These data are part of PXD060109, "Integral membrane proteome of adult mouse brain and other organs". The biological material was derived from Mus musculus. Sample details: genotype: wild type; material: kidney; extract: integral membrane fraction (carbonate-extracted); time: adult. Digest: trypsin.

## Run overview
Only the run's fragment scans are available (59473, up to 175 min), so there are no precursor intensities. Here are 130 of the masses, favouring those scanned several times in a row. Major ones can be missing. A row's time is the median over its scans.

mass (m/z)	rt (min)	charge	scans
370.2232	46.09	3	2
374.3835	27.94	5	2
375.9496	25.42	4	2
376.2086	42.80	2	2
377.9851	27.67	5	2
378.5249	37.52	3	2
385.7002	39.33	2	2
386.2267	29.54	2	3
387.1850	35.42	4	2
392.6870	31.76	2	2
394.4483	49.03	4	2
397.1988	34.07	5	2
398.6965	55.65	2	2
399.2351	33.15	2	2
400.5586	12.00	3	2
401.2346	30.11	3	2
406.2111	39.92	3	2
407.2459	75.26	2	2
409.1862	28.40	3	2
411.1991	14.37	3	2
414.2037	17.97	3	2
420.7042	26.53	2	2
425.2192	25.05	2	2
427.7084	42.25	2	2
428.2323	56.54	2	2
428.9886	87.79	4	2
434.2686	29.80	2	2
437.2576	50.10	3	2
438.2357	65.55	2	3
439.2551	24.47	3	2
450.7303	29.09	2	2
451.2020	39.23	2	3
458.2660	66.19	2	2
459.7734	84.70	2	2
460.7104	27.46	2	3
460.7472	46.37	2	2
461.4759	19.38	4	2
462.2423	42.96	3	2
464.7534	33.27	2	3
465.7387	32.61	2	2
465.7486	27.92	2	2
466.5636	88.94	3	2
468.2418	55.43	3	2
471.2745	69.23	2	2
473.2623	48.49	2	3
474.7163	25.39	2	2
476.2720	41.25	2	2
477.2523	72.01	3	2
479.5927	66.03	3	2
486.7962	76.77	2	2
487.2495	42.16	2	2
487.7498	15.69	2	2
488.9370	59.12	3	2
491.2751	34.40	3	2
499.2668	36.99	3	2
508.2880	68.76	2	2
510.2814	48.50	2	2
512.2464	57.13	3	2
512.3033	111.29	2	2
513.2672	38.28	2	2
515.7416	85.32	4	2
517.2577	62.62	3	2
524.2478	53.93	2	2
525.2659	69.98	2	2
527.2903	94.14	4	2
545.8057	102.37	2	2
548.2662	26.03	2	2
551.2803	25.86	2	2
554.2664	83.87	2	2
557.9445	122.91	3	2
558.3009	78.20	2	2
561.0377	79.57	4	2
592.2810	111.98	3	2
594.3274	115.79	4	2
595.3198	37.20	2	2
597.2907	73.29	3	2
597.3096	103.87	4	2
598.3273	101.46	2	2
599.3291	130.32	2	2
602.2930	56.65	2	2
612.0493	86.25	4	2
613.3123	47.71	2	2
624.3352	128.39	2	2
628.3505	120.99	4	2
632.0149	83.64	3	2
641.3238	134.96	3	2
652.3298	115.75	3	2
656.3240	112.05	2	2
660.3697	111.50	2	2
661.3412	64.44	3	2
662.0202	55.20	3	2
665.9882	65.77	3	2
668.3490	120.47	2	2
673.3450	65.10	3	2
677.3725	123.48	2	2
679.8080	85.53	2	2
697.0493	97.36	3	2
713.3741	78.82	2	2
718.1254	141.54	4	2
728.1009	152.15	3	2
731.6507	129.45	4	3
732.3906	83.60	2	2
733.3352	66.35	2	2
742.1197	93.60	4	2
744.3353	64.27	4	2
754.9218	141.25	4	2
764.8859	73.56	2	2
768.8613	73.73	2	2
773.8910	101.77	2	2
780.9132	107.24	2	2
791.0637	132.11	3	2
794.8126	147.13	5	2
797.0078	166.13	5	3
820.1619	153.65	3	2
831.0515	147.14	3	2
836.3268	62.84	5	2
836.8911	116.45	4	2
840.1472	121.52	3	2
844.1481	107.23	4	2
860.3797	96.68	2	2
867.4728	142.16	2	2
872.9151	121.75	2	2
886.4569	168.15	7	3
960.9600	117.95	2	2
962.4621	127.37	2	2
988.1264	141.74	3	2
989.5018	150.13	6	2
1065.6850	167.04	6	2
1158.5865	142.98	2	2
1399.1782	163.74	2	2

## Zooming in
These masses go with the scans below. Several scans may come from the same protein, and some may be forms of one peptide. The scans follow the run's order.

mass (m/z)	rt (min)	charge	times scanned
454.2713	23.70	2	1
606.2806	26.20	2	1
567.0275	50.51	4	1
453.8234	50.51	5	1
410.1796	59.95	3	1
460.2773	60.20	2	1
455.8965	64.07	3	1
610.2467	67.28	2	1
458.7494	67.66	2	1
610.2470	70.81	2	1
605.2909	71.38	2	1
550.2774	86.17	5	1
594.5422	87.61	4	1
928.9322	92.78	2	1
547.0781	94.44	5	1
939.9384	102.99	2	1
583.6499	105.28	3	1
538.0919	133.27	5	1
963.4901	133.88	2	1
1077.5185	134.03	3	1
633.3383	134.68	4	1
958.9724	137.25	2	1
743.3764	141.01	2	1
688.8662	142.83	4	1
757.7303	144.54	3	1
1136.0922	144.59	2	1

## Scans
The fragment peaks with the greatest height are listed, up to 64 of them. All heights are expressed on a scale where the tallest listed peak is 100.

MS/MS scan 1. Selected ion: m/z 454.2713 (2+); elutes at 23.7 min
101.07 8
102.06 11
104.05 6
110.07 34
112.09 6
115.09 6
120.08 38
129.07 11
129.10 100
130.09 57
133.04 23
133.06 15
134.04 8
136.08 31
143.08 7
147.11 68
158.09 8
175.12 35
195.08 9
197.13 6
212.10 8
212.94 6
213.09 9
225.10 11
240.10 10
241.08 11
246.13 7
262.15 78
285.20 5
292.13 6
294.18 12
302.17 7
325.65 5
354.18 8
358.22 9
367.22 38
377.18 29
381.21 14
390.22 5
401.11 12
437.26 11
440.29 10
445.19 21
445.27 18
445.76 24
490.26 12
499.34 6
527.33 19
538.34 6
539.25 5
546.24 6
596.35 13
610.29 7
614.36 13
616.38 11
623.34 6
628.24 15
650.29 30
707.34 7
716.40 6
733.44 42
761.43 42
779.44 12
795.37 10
Candidate: KRLESFK
Reliability: confident
Other candidates: none in contention
Protein: Sodium/hydrogen exchanger 3 (Slc9a3, G3X939)
Annotation: 102.06 imm. E, 112.09 imm. R-NH3, 120.08 imm. F, 129.10 y1-H2O, 130.09 y1-NH3, 147.11 y1, 285.20 b2, 294.18 y2, 381.21 y3, 390.22 y6++, 445.27 p-H2O++, 445.76 p-NH3++, 499.34 a4, 527.33 b4, 596.35 b5-H2O, 614.36 b5, 623.34 y5, 733.44 a6, 761.43 b6, 779.44 y6

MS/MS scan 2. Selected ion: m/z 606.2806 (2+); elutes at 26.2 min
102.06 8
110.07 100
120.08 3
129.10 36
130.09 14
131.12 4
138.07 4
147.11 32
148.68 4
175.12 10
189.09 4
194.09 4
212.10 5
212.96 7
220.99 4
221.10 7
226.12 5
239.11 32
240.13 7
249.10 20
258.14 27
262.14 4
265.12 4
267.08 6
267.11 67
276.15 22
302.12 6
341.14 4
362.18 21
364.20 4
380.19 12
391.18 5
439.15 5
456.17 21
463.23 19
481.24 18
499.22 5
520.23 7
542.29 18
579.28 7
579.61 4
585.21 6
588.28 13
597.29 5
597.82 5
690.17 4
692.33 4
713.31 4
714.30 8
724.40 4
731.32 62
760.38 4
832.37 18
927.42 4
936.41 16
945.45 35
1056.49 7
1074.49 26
Candidate: HELTPNEDEK
Reliability: confident
Other candidates: none in contention
Protein: Sodium/hydrogen exchanger 3 (Slc9a3, G3X939)
Annotation: 102.06 imm. E, 110.07 imm. H, 129.10 y1-H2O, 130.09 y1-NH3, 147.11 y1, 212.10 int. PN, 239.11 a2, 249.10 b2-H2O, 258.14 y2-H2O, 267.11 b2, 276.15 y2, 341.14 int. PNE, 362.18 b3-H2O, 380.19 b3, 391.18 y3, 456.17 int. PNED, 463.23 b4-H2O, 481.24 b4, 520.23 y4, 585.21 int. PNEDE, 692.33 b6, 713.31 y6-H2O, 714.30 y6-NH3, 731.32 y6, 832.37 y7, 936.41 b8, 945.45 y8, 1056.49 y9-H2O, 1074.49 y9

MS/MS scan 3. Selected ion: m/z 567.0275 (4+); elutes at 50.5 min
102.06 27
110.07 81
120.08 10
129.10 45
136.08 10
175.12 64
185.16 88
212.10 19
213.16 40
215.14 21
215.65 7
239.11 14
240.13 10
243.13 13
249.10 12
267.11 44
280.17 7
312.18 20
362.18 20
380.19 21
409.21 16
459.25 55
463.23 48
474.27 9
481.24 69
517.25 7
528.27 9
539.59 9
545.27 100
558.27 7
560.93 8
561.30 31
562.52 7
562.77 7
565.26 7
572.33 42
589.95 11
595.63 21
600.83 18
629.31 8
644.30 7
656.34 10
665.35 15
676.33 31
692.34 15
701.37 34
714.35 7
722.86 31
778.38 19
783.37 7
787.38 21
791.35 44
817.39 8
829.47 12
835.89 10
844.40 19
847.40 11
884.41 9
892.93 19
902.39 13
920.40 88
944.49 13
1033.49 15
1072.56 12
Against scan 2, this peptide measures about 1053.53 Da heavier. Shared peaks include that scan's b2, b3, b4 and b6.
Candidate: HELTPNEDEKQDKEIFHR
Reliability: confident
Other candidates: none in contention
Protein: Sodium/hydrogen exchanger 3 (Slc9a3, G3X939)
Annotation: 102.06 imm. E, 110.07 imm. H, 120.08 imm. F, 175.12 y1, 212.10 int. PN, 215.14 int. LT, 239.11 a2, 243.13 int. EL, 249.10 b2-H2O, 267.11 b2, 312.18 y2, 362.18 b3-H2O, 380.19 b3, 459.25 y3, 463.23 b4-H2O, 481.24 b4, 528.27 y8-NH3++, 562.52 p-H2O++++, 562.77 p-NH3++++, 565.26 b14+++, 572.33 y4, 595.63 y14+++, 600.83 y9++, 656.34 y10-H2O++, 665.35 y10++, 692.34 b6, 701.37 y5, 714.35 y11-NH3++, 722.86 y11++, 778.38 y12-H2O++, 787.38 y12++, 829.47 y6, 835.89 y13-NH3++, 844.40 y13++, 884.41 y14-NH3++, 892.93 y14++, 944.49 y7, 1072.56 y8

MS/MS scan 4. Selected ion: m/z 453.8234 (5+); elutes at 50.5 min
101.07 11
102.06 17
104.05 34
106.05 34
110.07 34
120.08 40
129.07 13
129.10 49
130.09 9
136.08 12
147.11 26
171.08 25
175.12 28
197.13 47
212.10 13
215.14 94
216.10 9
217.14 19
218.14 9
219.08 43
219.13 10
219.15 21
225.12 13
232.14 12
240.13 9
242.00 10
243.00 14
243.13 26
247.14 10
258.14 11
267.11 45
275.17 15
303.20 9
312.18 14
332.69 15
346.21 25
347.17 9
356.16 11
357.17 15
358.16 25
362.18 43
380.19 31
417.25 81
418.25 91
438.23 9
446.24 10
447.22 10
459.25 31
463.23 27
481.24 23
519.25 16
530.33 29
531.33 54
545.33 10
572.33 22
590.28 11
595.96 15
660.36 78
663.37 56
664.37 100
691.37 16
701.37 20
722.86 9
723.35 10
The same neutral mass as scan 3, at another charge and at about the same time. The peaks in common include that scan's b3, b4, y1, y2, y3, y4, y5 and y11++.
Candidate: HELTPNEDEKQDKEIFHR
Reliability: confident
Other candidates: none in contention
Protein: Sodium/hydrogen exchanger 3 (Slc9a3, G3X939)
Annotation: 101.07 imm. Q, 102.06 imm. E, 110.07 imm. H, 120.08 imm. F, 175.12 y1, 267.11 b2, 312.18 y2, 362.18 b3-H2O, 380.19 b3, 459.25 y3, 463.23 b4-H2O, 481.24 b4, 572.33 y4, 701.37 y5, 722.86 y11++

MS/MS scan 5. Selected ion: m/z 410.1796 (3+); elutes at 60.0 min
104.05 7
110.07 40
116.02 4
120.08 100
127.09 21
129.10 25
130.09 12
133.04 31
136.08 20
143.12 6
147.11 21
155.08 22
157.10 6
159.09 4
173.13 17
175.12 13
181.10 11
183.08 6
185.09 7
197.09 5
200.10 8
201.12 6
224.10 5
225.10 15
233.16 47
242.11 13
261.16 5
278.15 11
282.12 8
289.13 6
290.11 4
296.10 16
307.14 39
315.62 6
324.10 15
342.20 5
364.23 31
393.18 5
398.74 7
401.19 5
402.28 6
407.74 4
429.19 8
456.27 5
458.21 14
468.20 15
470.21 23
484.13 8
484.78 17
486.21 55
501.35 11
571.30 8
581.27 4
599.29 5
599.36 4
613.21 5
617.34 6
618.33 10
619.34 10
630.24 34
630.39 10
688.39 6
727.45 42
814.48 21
Candidate: HSGFGLC(cam)YC(cam)K
Reliability: confident
Other candidates: none in contention
Protein: Flavin-containing monooxygenase 1 (Fmo1, P50285)
Annotation: 110.07 imm. H, 120.08 imm. F, 129.10 y1-H2O, 130.09 y1-NH3, 133.04 imm. C(cam), 136.08 imm. Y, 147.11 y1, 225.10 b2, 282.12 b3, 289.13 y2-H2O, 296.10 int. C(cam)Y-CO, 307.14 y2, 315.62 y4++, 324.10 int. C(cam)Y, 401.19 a4, 429.19 b4, 458.21 a5, 468.20 b5-H2O, 470.21 y3, 484.13 int. C(cam)YC(cam), 486.21 b5, 571.30 a6, 599.29 b6, 613.21 y4-NH3, 630.24 y4
Probable second peptide in the scan: FIGPSPEVVRK, 3+, precursor 410.24. Ions: 261.16 b2, 402.28 y3, 501.35 y4, 630.39 y5, 727.45 y6, 814.48 y7

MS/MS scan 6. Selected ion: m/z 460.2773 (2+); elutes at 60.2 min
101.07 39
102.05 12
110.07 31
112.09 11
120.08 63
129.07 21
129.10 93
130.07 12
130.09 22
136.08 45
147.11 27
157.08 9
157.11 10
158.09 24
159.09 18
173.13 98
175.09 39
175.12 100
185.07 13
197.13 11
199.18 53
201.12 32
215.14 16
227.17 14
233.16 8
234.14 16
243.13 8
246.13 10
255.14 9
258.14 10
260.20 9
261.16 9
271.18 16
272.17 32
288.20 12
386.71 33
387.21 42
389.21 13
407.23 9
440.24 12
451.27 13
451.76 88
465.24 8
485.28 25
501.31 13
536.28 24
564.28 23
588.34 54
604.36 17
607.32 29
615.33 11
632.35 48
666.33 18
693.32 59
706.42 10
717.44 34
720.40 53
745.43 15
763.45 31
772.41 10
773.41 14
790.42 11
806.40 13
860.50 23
Candidate: RGSLAFIR
Reliability: confident
Other candidates: none in contention
Protein: Sodium/hydrogen exchanger 3 (Slc9a3, G3X939)
Annotation: 112.09 imm. R-NH3, 120.08 imm. F, 157.11 y1-H2O, 158.09 y1-NH3, 175.12 y1, 258.14 int. GSL, 271.18 y2-NH3, 288.20 y2, 451.27 p-H2O++, 451.76 p-NH3++, 485.28 b5, 604.36 a6, 615.33 b6-NH3, 632.35 b6, 706.42 y6, 717.44 a7, 745.43 b7, 763.45 y7

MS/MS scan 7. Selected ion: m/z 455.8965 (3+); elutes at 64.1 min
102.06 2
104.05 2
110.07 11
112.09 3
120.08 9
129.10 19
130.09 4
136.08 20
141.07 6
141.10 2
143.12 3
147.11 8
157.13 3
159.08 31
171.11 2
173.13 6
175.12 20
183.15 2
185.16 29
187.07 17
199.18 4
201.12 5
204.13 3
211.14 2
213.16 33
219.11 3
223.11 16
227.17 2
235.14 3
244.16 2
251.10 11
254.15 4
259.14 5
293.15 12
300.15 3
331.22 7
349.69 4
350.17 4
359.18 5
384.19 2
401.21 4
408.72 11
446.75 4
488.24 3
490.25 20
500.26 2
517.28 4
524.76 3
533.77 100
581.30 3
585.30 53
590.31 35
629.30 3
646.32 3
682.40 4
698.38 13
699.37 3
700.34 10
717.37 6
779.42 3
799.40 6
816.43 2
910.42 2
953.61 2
Candidate: DAISYVAEGERR
Reliability: confident
Other candidates: none in contention
Protein: Sodium/hydrogen exchanger 3 (Slc9a3, G3X939)
Annotation: 102.06 imm. E, 112.09 imm. R-NH3, 136.08 imm. Y, 143.12 int. VA-CO, 159.08 a2, 171.11 int. VA, 173.13 int. IS-CO, 175.12 y1, 187.07 b2, 201.12 int. IS, 223.11 int. SY-CO, 251.10 int. SY, 259.14 y4++, 300.15 b3, 331.22 y2, 350.17 int. SYV, 359.18 y6++, 408.72 y7++, 490.25 y8++, 500.26 y4-NH3, 517.28 y4, 524.76 y9-H2O++, 533.77 y9++, 581.30 y10-H2O++, 590.31 y10++, 629.30 y5-NH3, 646.32 y5, 700.34 y6-NH3, 717.37 y6, 799.40 y7-NH3, 816.43 y7

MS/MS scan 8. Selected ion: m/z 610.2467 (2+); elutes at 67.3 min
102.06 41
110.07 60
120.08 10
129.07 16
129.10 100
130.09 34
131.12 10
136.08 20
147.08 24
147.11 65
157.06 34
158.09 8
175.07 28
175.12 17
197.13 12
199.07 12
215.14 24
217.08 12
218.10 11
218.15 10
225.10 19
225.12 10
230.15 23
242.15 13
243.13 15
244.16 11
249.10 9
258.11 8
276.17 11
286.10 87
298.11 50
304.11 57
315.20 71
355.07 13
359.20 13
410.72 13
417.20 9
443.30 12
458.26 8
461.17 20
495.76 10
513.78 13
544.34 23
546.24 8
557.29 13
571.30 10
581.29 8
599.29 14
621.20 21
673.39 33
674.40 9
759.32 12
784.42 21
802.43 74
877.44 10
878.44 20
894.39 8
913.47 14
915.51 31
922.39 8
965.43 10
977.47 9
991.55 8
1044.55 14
Against scan 5, the neutral mass is about 9.04 Da lighter. Recurring here: scan 5's b2, b6 and y1. Moved by the same mass: scan 5's y2 to 298.11, y3 to 461.17, y4 to 621.20.
Candidate: HSGFGLC(cam)YC(triox)K
Reliability: probable
Other candidates: none in contention
Protein: Flavin-containing monooxygenase 1 (Fmo1, P50285)
Annotation: 110.07 imm. H, 120.08 imm. F, 129.10 y1-H2O, 130.09 y1-NH3, 136.08 imm. Y, 147.11 y1, 225.10 b2, 298.11 y2, 461.17 y3, 571.30 a6, 581.29 b6-H2O, 599.29 b6, 621.20 y4, 759.32 b7, 894.39 a8, 922.39 b8

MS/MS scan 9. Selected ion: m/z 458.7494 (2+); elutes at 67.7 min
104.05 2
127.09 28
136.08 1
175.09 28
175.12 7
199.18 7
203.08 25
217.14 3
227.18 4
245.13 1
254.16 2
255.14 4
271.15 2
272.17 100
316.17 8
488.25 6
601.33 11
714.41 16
Candidate: AMLLTDPR
Reliability: confident
Other candidates: none in contention
Protein: Flavin-containing monooxygenase 1 (Fmo1, P50285)
Annotation: 104.05 imm. M, 175.09 a2, 175.12 y1, 199.18 int. LL-CO, 203.08 b2, 217.14 int. ML-CO, 227.18 int. LL, 245.13 int. ML, 254.16 y2-H2O, 255.14 y2-NH3, 272.17 y2, 316.17 b3, 488.25 y4, 601.33 y5, 714.41 y6

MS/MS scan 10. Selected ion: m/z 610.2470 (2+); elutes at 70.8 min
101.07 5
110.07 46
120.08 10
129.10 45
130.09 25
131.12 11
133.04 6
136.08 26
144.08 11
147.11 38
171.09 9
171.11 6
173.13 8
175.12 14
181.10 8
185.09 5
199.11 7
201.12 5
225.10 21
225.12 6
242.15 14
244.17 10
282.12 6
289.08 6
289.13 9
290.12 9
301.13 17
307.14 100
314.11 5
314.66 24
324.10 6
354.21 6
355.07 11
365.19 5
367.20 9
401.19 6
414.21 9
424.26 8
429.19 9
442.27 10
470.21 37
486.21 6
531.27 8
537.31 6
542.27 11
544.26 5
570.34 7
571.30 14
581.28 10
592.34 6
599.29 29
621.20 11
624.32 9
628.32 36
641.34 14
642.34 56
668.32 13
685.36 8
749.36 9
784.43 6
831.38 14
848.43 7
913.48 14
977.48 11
The same precursor as scan 8, but 4 min later. A modification may sit on another residue here, which would move the fragments between the two sites. Recurring here: scan 8's b2, b6, y1 and y4.
Candidate: HSGFGLC(triox)YC(cam)K
Reliability: probable
Other candidates: none in contention
Protein: Flavin-containing monooxygenase 1 (Fmo1, P50285)
Annotation: 110.07 imm. H, 120.08 imm. F, 129.10 y1-H2O, 130.09 y1-NH3, 133.04 imm. C(cam), 136.08 imm. Y, 147.11 y1, 171.11 int. GL, 225.10 b2, 282.12 b3, 289.13 y2-H2O, 290.12 y2-NH3, 307.14 y2, 324.10 int. YC(cam), 401.19 a4, 429.19 b4, 470.21 y3, 486.21 b5, 571.30 a6, 581.28 b6-H2O, 599.29 b6, 621.20 y4

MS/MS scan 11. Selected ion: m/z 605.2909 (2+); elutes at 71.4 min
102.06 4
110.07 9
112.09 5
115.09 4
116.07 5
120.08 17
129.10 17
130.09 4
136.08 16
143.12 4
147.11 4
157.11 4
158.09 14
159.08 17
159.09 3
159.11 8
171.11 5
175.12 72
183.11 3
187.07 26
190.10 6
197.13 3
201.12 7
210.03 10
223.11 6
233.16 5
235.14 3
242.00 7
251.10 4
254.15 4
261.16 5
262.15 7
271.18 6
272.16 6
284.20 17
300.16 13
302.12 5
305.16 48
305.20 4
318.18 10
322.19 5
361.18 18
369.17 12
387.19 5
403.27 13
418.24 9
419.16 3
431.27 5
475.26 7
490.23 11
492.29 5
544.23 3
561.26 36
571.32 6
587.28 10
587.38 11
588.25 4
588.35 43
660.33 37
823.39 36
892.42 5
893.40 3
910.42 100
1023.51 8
Relative to scan 7, this peptide measures about 156.10 Da lighter. The peaks in common include that scan's b2, b3 and y1. Moved by the same mass: that scan's y4 to 361.18 (y3 here), y5 to 490.23 (y4 here), y6 to 561.26 (y5 here), y7 to 660.33 (y6 here).
Candidate: DAISYVAEGER
Reliability: confident
Other candidates: none in contention
Protein: Sodium/hydrogen exchanger 3 (Slc9a3, G3X939)
Annotation: 102.06 imm. E, 112.09 imm. R-NH3, 136.08 imm. Y, 143.12 int. VA-CO, 157.11 y1-H2O, 158.09 y1-NH3, 159.08 a2, 171.11 int. VA, 175.12 y1, 183.11 int. IS-H2O, 187.07 b2, 201.12 int. IS, 223.11 int. SY-CO, 251.10 int. SY, 272.16 a3, 300.16 b3, 361.18 y3, 369.17 b4-H2O, 387.19 b4, 490.23 y4, 544.23 y5-NH3, 561.26 y5, 660.33 y6, 823.39 y7, 892.42 y8-H2O, 893.40 y8-NH3, 910.42 y8, 1023.51 y9

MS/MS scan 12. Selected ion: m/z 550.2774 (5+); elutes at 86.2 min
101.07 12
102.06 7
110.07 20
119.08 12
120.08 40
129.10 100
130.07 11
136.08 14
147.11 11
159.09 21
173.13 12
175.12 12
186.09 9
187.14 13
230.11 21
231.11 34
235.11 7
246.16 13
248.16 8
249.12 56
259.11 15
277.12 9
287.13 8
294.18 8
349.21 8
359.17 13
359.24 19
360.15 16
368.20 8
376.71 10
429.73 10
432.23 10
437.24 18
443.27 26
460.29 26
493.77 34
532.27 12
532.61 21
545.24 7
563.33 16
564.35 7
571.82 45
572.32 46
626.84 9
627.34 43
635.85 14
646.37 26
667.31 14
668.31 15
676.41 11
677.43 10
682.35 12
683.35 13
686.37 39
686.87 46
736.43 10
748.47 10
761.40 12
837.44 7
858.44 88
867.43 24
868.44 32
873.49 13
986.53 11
Candidate: SIRDTEDM(ox)VTHHTLQQYLYKPR
Reliability: possible
Other candidates: none in contention
Protein: Sodium/hydrogen exchanger 3 (Slc9a3, G3X939), if the peptide is right
Annotation: 101.07 imm. Q, 102.06 imm. E, 110.07 imm. H, 136.08 imm. Y, 173.13 a2, 175.12 y1, 437.24 y10+++, 563.33 y4, 646.37 y10-H2O++, 676.41 y5
Probable second peptide in the scan: SQHVNTLGQFWTTK, 3+, precursor 549.61. Ions: 147.11 y1, 248.16 y2, 349.21 y3, 667.31 b6, 682.35 y5, 867.43 y7

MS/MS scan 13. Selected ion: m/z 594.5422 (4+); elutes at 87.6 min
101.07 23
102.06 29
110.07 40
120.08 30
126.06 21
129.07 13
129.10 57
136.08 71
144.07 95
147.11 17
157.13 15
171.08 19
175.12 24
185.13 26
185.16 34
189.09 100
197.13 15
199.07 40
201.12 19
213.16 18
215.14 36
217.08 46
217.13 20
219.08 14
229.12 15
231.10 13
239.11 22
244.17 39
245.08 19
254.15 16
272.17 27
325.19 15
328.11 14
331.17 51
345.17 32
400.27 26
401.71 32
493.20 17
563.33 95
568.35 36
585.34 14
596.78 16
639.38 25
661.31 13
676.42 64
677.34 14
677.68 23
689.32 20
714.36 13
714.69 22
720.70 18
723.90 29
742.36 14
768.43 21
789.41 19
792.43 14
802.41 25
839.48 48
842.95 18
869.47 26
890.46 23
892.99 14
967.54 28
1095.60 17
Candidate: DTEDMVTHHTLQQYLYKPR
Reliability: confident
Other candidates: none in contention
Protein: Sodium/hydrogen exchanger 3 (Slc9a3, G3X939)
Annotation: 101.07 imm. Q, 102.06 imm. E, 110.07 imm. H, 136.08 imm. Y, 175.12 y1, 189.09 a2, 199.07 b2-H2O, 217.08 b2, 272.17 y2, 328.11 b3-H2O, 400.27 y3, 563.33 y4, 676.42 y5, 677.34 y16+++, 723.90 y11++, 792.43 y12++, 839.48 y6, 842.95 y13++, 967.54 y7, 1095.60 y8

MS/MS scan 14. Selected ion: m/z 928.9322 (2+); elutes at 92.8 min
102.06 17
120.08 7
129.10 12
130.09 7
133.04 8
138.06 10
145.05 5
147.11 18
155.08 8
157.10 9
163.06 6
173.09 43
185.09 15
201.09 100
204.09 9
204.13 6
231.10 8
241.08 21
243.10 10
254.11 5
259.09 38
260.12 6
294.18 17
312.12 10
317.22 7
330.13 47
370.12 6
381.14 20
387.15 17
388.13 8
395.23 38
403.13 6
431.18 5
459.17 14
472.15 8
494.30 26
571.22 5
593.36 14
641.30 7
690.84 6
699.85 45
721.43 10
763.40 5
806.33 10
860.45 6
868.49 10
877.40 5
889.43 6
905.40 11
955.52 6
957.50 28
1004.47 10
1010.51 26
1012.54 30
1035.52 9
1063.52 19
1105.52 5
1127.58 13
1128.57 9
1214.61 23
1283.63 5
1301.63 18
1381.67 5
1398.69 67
Candidate: AEEEPSSDGSFQVVTFK
Reliability: confident
Other candidates: none in contention
Protein: Sodium/hydrogen exchanger 3 (Slc9a3, G3X939)
Annotation: 102.06 imm. E, 120.08 imm. F, 129.10 y1-H2O, 130.09 y1-NH3, 147.11 y1, 157.10 int. PS-CO, 173.09 a2, 185.09 int. PS, 201.09 b2, 231.10 int. EE-CO, 241.08 int. EE-H2O, 259.09 int. EE, 294.18 y2, 312.12 b3-H2O, 330.13 b3, 370.12 int. EEE-H2O, 387.15 int. PSSD, 388.13 int. EEE, 395.23 y3, 431.18 a4, 459.17 b4, 494.30 y4, 593.36 y5, 690.84 y13-H2O++, 699.85 y13++, 721.43 y6, 868.49 y7, 955.52 y8, 1012.54 y9, 1127.58 y10, 1214.61 y11, 1283.63 y12-H2O, 1301.63 y12, 1381.67 y13-NH3, 1398.69 y13

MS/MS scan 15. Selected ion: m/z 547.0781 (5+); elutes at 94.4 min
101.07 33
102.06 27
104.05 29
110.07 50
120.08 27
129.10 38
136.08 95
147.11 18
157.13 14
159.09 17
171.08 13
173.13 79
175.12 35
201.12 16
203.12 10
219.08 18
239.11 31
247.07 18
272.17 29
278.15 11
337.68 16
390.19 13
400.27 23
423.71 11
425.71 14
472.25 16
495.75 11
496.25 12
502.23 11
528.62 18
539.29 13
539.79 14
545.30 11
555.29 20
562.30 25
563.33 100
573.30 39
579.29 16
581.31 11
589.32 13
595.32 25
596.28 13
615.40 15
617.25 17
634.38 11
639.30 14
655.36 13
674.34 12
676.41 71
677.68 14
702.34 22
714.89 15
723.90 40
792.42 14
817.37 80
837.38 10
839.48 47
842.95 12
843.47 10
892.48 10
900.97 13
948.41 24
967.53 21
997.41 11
Against scan 13, the neutral mass is about 356.21 Da heavier. Shared peaks include that scan's y3, y4, y5, y6, y7, y11++, y12++ and y13++. Shifted by that mass: that scan's b2 to 573.30 (b5 here).
Candidate: SIRDTEDMVTHHTLQQYLYKPR
Reliability: confident
Other candidates: none in contention
Protein: Sodium/hydrogen exchanger 3 (Slc9a3, G3X939)
Annotation: 101.07 imm. Q, 102.06 imm. E, 104.05 imm. M, 110.07 imm. H, 136.08 imm. Y, 173.13 a2, 175.12 y1, 201.12 b2, 219.08 int. DM-CO, 239.11 int. TH, 247.07 int. DM, 272.17 y2, 278.15 b5-H2O++, 400.27 y3, 472.25 b4, 502.23 int. RDTE, 528.62 y12+++, 539.79 y8-NH3++, 545.30 a5, 555.29 b5-H2O, 562.30 y13+++, 563.33 y4, 573.30 b5, 595.32 y14+++, 655.36 y10++, 676.41 y5, 702.34 b6, 714.89 y11-H2O++, 723.90 y11++, 792.42 y12++, 817.37 b7, 839.48 y6, 842.95 y13++, 892.48 y14++, 948.41 b8, 967.53 y7

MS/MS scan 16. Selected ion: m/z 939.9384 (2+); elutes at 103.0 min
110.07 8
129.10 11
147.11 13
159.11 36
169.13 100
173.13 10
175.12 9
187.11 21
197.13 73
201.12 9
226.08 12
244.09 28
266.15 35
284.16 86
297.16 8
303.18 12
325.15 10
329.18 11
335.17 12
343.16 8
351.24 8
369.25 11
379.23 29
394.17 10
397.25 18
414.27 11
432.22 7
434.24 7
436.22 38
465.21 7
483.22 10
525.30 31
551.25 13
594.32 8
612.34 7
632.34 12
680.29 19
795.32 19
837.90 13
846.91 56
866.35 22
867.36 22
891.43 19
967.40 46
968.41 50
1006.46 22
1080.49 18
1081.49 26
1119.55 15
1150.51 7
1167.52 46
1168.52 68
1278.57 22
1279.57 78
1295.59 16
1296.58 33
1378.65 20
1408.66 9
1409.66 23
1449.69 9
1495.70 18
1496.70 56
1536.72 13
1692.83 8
Candidate: ENVSAVC(cam)LDMQSLEQR
Reliability: confident
Other candidates: none in contention
Protein: Sodium/hydrogen exchanger 3 (Slc9a3, G3X939)
Annotation: 175.12 y1, 226.08 b2-H2O, 244.09 b2, 303.18 y2, 325.15 b3-H2O, 343.16 b3, 432.22 y3, 483.22 b5-H2O, 632.34 y5, 891.43 y7, 1006.46 y8, 1119.55 y9, 1279.57 y10, 1378.65 y11, 1449.69 y12, 1536.72 y13
Probable second peptide in the scan: SVPVSLQSLTADEDTGMK, 2+, precursor 939.46. Ions: 147.11 y1, 187.11 b2, 284.16 b3, 335.17 y3, 436.22 y4, 551.25 y5, 680.29 y6, 795.32 y7, 866.35 y8, 967.40 y9, 1080.49 y10, 1167.52 y11, 1295.59 y12, 1408.66 y13, 1495.70 y14

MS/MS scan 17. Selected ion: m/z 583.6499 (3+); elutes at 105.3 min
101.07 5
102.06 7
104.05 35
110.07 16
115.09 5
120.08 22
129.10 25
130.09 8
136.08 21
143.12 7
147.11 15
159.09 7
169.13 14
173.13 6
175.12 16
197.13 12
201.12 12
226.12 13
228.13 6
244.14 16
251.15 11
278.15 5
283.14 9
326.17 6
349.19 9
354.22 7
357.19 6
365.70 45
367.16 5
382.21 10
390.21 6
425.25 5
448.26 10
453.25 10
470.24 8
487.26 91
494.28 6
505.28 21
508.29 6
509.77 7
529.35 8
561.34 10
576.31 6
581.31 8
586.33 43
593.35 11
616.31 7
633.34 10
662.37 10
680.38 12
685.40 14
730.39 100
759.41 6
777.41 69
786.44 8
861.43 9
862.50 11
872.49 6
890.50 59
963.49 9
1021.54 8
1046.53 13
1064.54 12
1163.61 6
Candidate: VPPWLSPGETVVPSQR
Reliability: confident
Other candidates: none in contention
Protein: Sodium/hydrogen exchanger 3 (Slc9a3, G3X939)
Annotation: 101.07 imm. Q, 102.06 imm. E, 159.09 imm. W, 169.13 a2, 175.12 y1, 197.13 b2, 244.14 y4++, 390.21 y3, 470.24 y4-NH3, 487.26 y4, 494.28 int. PPWL, 581.31 int. PPWLS, 586.33 y5, 593.35 b5, 680.38 b6, 685.40 y6, 786.44 y7, 963.49 b9, 1046.53 b10-H2O, 1064.54 b10, 1163.61 b11
Probable second peptide in the scan: KGVYLTDIMPQGVAMK, 3+, precursor 584.31. Ions: 147.11 y1, 278.15 y2, 349.19 y3, 448.26 b4, 505.28 y5, 561.34 b5, 633.34 y6, 730.39 y7, 777.41 b7, 861.43 y8, 890.50 b8, 1021.54 b9

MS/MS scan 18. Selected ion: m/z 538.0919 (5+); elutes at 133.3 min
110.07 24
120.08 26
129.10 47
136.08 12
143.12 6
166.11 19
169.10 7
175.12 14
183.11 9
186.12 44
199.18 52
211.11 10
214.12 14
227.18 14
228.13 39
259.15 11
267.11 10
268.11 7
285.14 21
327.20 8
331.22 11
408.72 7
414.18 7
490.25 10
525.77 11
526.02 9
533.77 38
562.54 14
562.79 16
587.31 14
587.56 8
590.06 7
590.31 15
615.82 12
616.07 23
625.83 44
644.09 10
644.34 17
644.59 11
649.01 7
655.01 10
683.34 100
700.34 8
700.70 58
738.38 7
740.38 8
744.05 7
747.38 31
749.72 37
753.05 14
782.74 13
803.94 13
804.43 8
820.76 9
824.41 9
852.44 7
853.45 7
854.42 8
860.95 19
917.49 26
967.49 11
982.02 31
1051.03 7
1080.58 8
Compared with scan 7, the neutral mass is about 1320.76 Da heavier. The peaks in common include that scan's y1, y2, y4++, y7++, y8++, y9++ and y10++.
Candidate: ILNVFHELNLKDAISYVAEGERR
Reliability: confident
Other candidates: none in contention
Protein: Sodium/hydrogen exchanger 3 (Slc9a3, G3X939)
Annotation: 110.07 imm. H, 120.08 imm. F, 136.08 imm. Y, 166.11 y2++, 175.12 y1, 186.12 int. NV-CO, 199.18 a2, 214.12 int. NV, 227.18 b2, 228.13 int. LN, 259.15 y4++, 267.11 int. HE, 285.14 int. FH, 327.20 int. LNV, 331.22 y2, 408.72 y7++, 414.18 int. FHE, 490.25 y8++, 533.77 y9++, 590.31 y10++, 625.83 y11++, 655.01 y17+++, 683.34 y12++, 700.34 y6-NH3, 700.70 y18+++, 738.38 y13-H2O++, 747.38 y13++, 749.72 y19+++, 782.74 y20+++, 803.94 y14++, 820.76 y21+++, 852.44 y15-NH3++, 853.45 b7, 860.95 y15++, 917.49 y16++, 982.02 y17++, 1080.58 b9

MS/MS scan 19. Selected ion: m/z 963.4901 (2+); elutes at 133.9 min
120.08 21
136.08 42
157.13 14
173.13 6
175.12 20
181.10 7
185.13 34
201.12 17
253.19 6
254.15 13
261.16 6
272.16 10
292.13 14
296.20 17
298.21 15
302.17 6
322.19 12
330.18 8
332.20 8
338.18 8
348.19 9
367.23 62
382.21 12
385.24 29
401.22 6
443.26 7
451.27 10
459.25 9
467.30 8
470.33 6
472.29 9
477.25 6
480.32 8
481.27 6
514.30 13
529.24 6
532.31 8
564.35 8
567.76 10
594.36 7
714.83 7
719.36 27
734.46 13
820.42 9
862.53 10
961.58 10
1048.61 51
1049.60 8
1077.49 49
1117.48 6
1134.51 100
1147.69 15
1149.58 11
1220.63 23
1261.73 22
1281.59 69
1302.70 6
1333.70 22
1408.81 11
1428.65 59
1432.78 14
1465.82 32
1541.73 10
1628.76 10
Candidate: LALSIFFGPC(cam)TPYHFR
Reliability: confident
Other candidates: none in contention
Protein: Flavin-containing monooxygenase 1 (Fmo1, P50285)
Annotation: 120.08 imm. F, 136.08 imm. Y, 157.13 a2, 173.13 int. LS-CO, 175.12 y1, 185.13 b2, 201.12 int. LS, 254.15 int. ALS-H2O, 261.16 int. IF, 272.16 int. ALS, 298.21 b3, 322.19 y2, 330.18 int. SIF-H2O, 348.19 int. SIF, 367.23 b4-H2O, 385.24 b4, 459.25 y3, 480.32 b5-H2O, 567.76 y9++, 714.83 y11++, 719.36 y5, 820.42 y6, 1077.49 y8, 1117.48 y9-NH3, 1134.51 y9, 1281.59 y10, 1428.65 y11, 1541.73 y12, 1628.76 y13
Probable second peptide in the scan: GLYQGFNVSVQGIIIYR, 2+, precursor 964.02. Ions: 338.18 y2, 451.27 y3, 564.35 y4, 734.46 y6, 961.58 y8, 1048.61 y9, 1147.69 y10, 1261.73 y11, 1465.82 y13

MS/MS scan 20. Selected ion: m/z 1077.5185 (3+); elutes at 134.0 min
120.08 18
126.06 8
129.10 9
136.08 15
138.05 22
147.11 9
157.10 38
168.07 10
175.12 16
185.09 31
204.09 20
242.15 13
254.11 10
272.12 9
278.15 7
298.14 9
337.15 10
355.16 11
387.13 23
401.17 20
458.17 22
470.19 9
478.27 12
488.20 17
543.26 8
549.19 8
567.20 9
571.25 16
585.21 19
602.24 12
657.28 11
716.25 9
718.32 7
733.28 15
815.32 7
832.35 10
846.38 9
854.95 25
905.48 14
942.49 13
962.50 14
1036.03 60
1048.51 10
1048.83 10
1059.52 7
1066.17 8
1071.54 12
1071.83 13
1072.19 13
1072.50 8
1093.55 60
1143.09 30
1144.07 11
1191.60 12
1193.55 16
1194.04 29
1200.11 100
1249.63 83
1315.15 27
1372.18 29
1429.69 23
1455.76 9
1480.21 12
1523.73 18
Candidate: SPSTDNMVNVDFNTPRPSTVEASVSYFLR
Reliability: confident
Other candidates: none in contention
Protein: Sodium/hydrogen exchanger 3 (Slc9a3, G3X939)
Annotation: 120.08 imm. F, 136.08 imm. Y, 157.10 a2, 175.12 y1, 185.09 b2, 254.11 b3-H2O, 272.12 b3, 355.16 b4-H2O, 401.17 int. PSTD, 470.19 b5-H2O, 488.20 b5, 585.21 b6-NH3, 602.24 b6, 716.25 b7-NH3, 733.28 b7, 815.32 b8-NH3, 832.35 b8, 854.95 y15++, 905.48 y16++, 942.49 y8, 962.50 y17++, 1036.03 y18++, 1048.51 y28+++, 1071.54 y9, 1071.83 p-NH3+++, 1093.55 y19++, 1143.09 y20++, 1191.60 y21-NH3++, 1200.11 y21++, 1249.63 y22++, 1315.15 y23++, 1372.18 y24++, 1429.69 y25++, 1455.76 y13, 1480.21 y26++, 1523.73 y27++

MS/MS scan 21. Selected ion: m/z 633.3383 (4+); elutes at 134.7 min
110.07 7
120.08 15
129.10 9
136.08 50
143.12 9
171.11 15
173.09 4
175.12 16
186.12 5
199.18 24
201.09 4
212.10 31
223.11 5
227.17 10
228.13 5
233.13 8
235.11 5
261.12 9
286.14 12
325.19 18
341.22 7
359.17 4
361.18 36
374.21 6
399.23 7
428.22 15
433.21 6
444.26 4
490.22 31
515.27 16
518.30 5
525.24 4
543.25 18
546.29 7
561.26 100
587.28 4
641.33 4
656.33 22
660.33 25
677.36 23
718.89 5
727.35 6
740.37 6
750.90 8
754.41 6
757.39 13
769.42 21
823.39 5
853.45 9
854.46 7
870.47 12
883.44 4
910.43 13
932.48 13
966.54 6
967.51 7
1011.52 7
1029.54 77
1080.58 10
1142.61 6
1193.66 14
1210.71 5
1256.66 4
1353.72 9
Compared with scan 18, the neutral mass is about 156.10 Da lighter. The peaks in common include that scan's b2, b7, b9 and y1.
Candidate: ILNVFHELNLKDAISYVAEGER
Reliability: confident
Other candidates: none in contention
Protein: Sodium/hydrogen exchanger 3 (Slc9a3, G3X939)
Annotation: 110.07 imm. H, 120.08 imm. F, 136.08 imm. Y, 173.09 int. AE-CO, 175.12 y1, 199.18 a2, 201.09 int. AE, 227.17 b2, 228.13 int. LN, 341.22 b3, 361.18 y3, 490.22 y4, 543.25 y5-H2O, 561.26 y5, 660.33 y6, 718.89 b12++, 754.41 b13++, 823.39 y7, 853.45 b7, 854.46 b15++, 910.43 y8, 966.54 b8, 1080.58 b9, 1193.66 b10
Probable second peptide in the scan: LGLDFPNLPYLIDGSHK, 3+, precursor 633.67. Ions: 171.11 b2, 399.23 b4, 428.22 y4, 546.29 b5, 656.33 y6, 757.39 b7, 769.42 y7, 870.47 b8, 932.48 y8, 1029.54 y9, 1142.61 y10, 1256.66 y11

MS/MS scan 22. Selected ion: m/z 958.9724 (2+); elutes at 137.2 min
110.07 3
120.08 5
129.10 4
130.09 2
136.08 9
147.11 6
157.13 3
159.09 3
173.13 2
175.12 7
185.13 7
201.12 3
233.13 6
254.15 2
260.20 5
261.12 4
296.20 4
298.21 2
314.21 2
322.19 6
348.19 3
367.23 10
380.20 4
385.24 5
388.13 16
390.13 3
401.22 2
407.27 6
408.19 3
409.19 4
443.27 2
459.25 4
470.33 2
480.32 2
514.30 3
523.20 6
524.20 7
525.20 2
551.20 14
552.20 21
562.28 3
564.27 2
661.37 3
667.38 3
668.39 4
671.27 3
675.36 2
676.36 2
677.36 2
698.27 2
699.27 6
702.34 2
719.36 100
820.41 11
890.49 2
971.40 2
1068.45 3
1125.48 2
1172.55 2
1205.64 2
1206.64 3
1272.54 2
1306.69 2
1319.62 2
Compared with scan 19, this peptide measures about 9.04 Da lighter. Shared peaks include scan 19's b2, b3, b4, y1, y2, y3, y5 and y6. Moved by the same mass: scan 19's y8 to 1068.45, y9 to 1125.48, y10 to 1272.54.
Candidate: LALSIFFGPC(triox)TPYHFR
Reliability: probable
Other candidates: none in contention
Protein: Flavin-containing monooxygenase 1 (Fmo1, P50285)
Annotation: 110.07 imm. H, 120.08 imm. F, 136.08 imm. Y, 157.13 a2, 173.13 int. LS-CO, 175.12 y1, 185.13 b2, 201.12 int. LS, 233.13 int. PY-CO, 261.12 int. PY, 296.20 int. LSI-H2O, 298.21 b3, 314.21 int. LSI, 322.19 y2, 348.19 int. SIF, 367.23 b4-H2O, 385.24 b4, 459.25 y3, 480.32 b5-H2O, 702.34 y5-NH3, 719.36 y5, 820.41 y6, 971.40 y7, 1068.45 y8, 1125.48 y9, 1272.54 y10

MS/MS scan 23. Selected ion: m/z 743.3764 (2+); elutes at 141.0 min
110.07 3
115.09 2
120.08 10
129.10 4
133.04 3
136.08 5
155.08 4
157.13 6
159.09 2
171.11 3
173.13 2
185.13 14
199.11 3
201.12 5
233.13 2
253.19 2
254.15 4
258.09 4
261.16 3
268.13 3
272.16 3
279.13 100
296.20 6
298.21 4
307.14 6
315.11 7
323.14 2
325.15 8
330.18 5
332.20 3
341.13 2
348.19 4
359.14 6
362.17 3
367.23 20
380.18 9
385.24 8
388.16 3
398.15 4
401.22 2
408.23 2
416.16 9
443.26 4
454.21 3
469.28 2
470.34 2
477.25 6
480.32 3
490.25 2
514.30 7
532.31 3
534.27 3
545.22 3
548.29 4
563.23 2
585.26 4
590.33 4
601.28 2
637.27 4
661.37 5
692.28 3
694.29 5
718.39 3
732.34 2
Compared with scan 19, this peptide measures about 440.23 Da lighter. Shared peaks include scan 19's b2, b3 and b4. Moved by the same mass: scan 19's y5 to 279.13 (y2 here), y6 to 380.18 (y3 here), y8 to 637.27 (y5 here), y9 to 694.29 (y6 here).
Candidate: LALSIFFGPC(cam)TPY
Reliability: confident
Other candidates: none in contention
Protein: Flavin-containing monooxygenase 1 (Fmo1, P50285)
Annotation: 120.08 imm. F, 133.04 imm. C(cam), 136.08 imm. Y, 155.08 int. GP, 157.13 a2, 171.11 int. TP-CO, 173.13 int. LS-CO, 185.13 b2, 199.11 int. TP, 201.12 int. LS, 254.15 int. ALS-H2O, 258.09 int. PC(cam), 261.16 int. IF, 272.16 int. ALS, 279.13 y2, 298.21 b3, 315.11 int. GPC(cam), 330.18 int. SIF-H2O, 341.13 int. PC(cam)T-H2O, 348.19 int. SIF, 359.14 int. PC(cam)T, 362.17 y3-H2O, 367.23 b4-H2O, 380.18 y3, 385.24 b4, 408.23 int. IFF, 416.16 int. GPC(cam)T, 480.32 b5-H2O, 637.27 y5, 694.29 y6

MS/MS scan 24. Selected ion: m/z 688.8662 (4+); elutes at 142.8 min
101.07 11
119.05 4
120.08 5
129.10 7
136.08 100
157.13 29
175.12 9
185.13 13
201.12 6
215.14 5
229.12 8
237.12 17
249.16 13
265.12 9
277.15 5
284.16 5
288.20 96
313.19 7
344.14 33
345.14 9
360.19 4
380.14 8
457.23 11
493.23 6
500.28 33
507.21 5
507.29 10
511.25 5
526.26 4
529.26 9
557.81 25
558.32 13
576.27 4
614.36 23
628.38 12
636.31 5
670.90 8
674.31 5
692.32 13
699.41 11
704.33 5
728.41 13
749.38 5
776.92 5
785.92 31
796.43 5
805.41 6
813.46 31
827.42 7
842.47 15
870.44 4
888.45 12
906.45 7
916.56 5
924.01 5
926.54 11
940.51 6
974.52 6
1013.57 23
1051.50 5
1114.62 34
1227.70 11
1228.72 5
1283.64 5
Candidate: ALQTDYITYIDDLLTSINAKPDLR
Reliability: confident
Other candidates: none in contention
Protein: Flavin-containing monooxygenase 1 (Fmo1, P50285)
Annotation: 101.07 imm. Q, 136.08 imm. Y, 157.13 a2, 175.12 y1, 185.13 b2, 201.12 int. SI, 215.14 int. IT, 229.12 int. ID, 237.12 int. TY-CO, 249.16 int. YI-CO, 265.12 int. TY, 277.15 int. YI, 288.20 y2, 313.19 b3, 344.14 int. IDD, 345.14 int. QTD, 380.14 int. TDY, 457.23 int. IDDL, 493.23 int. TDYI, 500.28 y4, 507.21 int. YIDD, 507.29 y9++, 511.25 b5-H2O, 529.26 b5, 557.81 y10++, 614.36 y11++, 628.38 y5, 670.90 y12++, 674.31 b6-H2O, 692.32 b6, 699.41 y6, 728.41 y13++, 776.92 y14-H2O++, 785.92 y14++, 796.43 y7-NH3, 805.41 b7, 813.46 y7, 842.47 y15++, 888.45 b8-H2O, 906.45 b8, 926.54 y8, 974.52 y17++, 1013.57 y9, 1051.50 b9-H2O, 1114.62 y10, 1227.70 y11

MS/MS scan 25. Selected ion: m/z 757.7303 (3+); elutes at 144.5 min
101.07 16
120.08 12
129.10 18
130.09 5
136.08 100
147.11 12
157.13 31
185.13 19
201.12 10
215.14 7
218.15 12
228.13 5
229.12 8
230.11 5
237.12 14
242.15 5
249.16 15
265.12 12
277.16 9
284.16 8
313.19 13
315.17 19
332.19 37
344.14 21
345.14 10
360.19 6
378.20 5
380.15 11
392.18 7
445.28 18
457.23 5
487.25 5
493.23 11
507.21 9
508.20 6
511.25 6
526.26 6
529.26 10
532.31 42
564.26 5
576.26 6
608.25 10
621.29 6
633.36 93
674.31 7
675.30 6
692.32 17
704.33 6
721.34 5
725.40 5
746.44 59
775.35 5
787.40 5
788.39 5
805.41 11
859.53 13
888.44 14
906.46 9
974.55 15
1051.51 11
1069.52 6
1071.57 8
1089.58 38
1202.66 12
Relative to scan 24, this peptide measures about 481.27 Da lighter. Recurring here: that scan's b2, b3, b5, b6, b7 and b8. Shifted by that mass: scan 24's y5 to 147.11 (y1 here), y6 to 218.15 (y2 here), y7 to 332.19 (y3 here), y8 to 445.28 (y4 here), y9 to 532.31 (y5 here).
Candidate: ALQTDYITYIDDLLTSINAK
Reliability: confident
Other candidates: none in contention
Protein: Flavin-containing monooxygenase 1 (Fmo1, P50285)
Annotation: 101.07 imm. Q, 129.10 y1-H2O, 130.09 y1-NH3, 136.08 imm. Y, 147.11 y1, 157.13 a2, 185.13 b2, 201.12 y2-NH3, 215.14 int. IT, 218.15 y2, 228.13 int. IN, 229.12 int. ID, 230.11 int. QT, 237.12 int. TY-CO, 242.15 int. LQ, 249.16 int. YI-CO, 265.12 int. TY, 277.16 int. YI, 313.19 b3, 315.17 y3-NH3, 332.19 y3, 344.14 int. IDD, 345.14 int. QTD, 360.19 int. YIT-H2O, 378.20 int. YIT, 380.15 int. TDY, 392.18 int. DYI, 445.28 y4, 457.23 int. IDDL, 493.23 int. TDYI, 507.21 int. YIDD, 508.20 int. QTDY, 511.25 b5-H2O, 529.26 b5, 532.31 y5, 633.36 y6, 674.31 b6-H2O, 675.30 b6-NH3, 692.32 b6, 746.44 y7, 787.40 b7-H2O, 805.41 b7, 859.53 y8, 888.44 b8-H2O, 906.46 b8, 974.55 y9, 1051.51 b9-H2O, 1069.52 b9, 1071.57 y10-H2O, 1089.58 y10, 1202.66 y11

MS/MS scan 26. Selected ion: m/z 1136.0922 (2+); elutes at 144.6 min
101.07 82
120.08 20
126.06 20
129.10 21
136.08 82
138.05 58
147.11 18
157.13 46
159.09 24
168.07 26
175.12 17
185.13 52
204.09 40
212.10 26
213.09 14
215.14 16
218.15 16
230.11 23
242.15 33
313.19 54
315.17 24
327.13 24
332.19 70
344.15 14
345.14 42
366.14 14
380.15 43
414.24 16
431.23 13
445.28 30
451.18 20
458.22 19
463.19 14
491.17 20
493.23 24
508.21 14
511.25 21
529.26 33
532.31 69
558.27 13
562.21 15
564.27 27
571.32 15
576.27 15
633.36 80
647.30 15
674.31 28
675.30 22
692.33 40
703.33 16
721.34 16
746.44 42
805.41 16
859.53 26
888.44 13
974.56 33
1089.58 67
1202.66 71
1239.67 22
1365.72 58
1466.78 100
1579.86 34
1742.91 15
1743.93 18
Same neutral mass as scan 25, at another charge and at about the same time. The peaks in common include scan 25's y4, y5, y6, y7, y8, y9, y10 and y11.
Candidate: ALQTDYITYIDDLLTSINAK
Reliability: confident
Other candidates: none in contention
Protein: Flavin-containing monooxygenase 1 (Fmo1, P50285)
Annotation: 101.07 imm. Q, 129.10 y1-H2O, 136.08 imm. Y, 147.11 y1, 157.13 a2, 185.13 b2, 212.10 int. QT-H2O, 215.14 int. IT, 218.15 y2, 230.11 int. QT, 242.15 int. LQ, 313.19 b3, 315.17 y3-NH3, 327.13 int. QTD-H2O, 332.19 y3, 344.15 int. IDD, 345.14 int. QTD, 380.15 int. TDY, 414.24 b4, 445.28 y4, 458.22 int. LQTD, 493.23 int. TDYI, 508.21 int. QTDY, 511.25 b5-H2O, 529.26 b5, 532.31 y5, 633.36 y6, 674.31 b6-H2O, 675.30 b6-NH3, 692.33 b6, 746.44 y7, 805.41 b7, 859.53 y8, 888.44 b8-H2O, 974.56 y9, 1089.58 y10, 1202.66 y11, 1365.72 y12, 1466.78 y13, 1579.86 y14, 1742.91 y15, 1743.93 y15 isotope

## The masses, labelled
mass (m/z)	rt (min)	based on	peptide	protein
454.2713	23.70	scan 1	KRLESFK	Slc9a3
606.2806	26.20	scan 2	HELTPNEDEK	Slc9a3
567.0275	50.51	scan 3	HELTPNEDEKQDKEIFHR	Slc9a3
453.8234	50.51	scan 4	HELTPNEDEKQDKEIFHR	Slc9a3
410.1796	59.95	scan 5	HSGFGLC(cam)YC(cam)K	Fmo1
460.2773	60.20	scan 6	RGSLAFIR	Slc9a3
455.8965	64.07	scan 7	DAISYVAEGERR	Slc9a3
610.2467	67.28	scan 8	HSGFGLC(cam)YC(triox)K	Fmo1
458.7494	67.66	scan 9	AMLLTDPR	Fmo1
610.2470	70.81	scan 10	HSGFGLC(triox)YC(cam)K	Fmo1
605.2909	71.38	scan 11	DAISYVAEGER	Slc9a3
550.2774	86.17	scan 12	SIRDTEDM(ox)VTHHTLQQYLYKPR (uncertain)	Slc9a3, if the peptide is right
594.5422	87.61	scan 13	DTEDMVTHHTLQQYLYKPR	Slc9a3
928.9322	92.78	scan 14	AEEEPSSDGSFQVVTFK	Slc9a3
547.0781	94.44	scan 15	SIRDTEDMVTHHTLQQYLYKPR	Slc9a3
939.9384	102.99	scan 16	ENVSAVC(cam)LDMQSLEQR	Slc9a3
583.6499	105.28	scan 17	VPPWLSPGETVVPSQR	Slc9a3
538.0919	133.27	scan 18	ILNVFHELNLKDAISYVAEGERR	Slc9a3
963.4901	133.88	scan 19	LALSIFFGPC(cam)TPYHFR	Fmo1
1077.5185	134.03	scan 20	SPSTDNMVNVDFNTPRPSTVEASVSYFLR	Slc9a3
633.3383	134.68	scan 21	ILNVFHELNLKDAISYVAEGER	Slc9a3
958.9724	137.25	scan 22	LALSIFFGPC(triox)TPYHFR	Fmo1
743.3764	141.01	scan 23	LALSIFFGPC(cam)TPY	Fmo1
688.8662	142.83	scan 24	ALQTDYITYIDDLLTSINAKPDLR	Fmo1
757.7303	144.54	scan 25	ALQTDYITYIDDLLTSINAK	Fmo1
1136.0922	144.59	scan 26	ALQTDYITYIDDLLTSINAK	Fmo1

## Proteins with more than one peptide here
- Scans 1, 2, 3, 4, 6, 7, 11, 13, 14, 15, 16, 17, 18, 20 and 21: 14 peptides of Sodium/hydrogen exchanger 3 (Slc9a3, G3X939). These scans cover residues 27-43, 526-600, 603-624, 634-651, 655-661 and 766-781 of its 829 residues. Scan 12 may belong here too.
- Scans 5, 8, 9, 10, 19, 22, 23, 24, 25 and 26: 6 peptides of Flavin-containing monooxygenase 1 (Fmo1, P50285). These scans cover residues 417-474 of its 532 residues.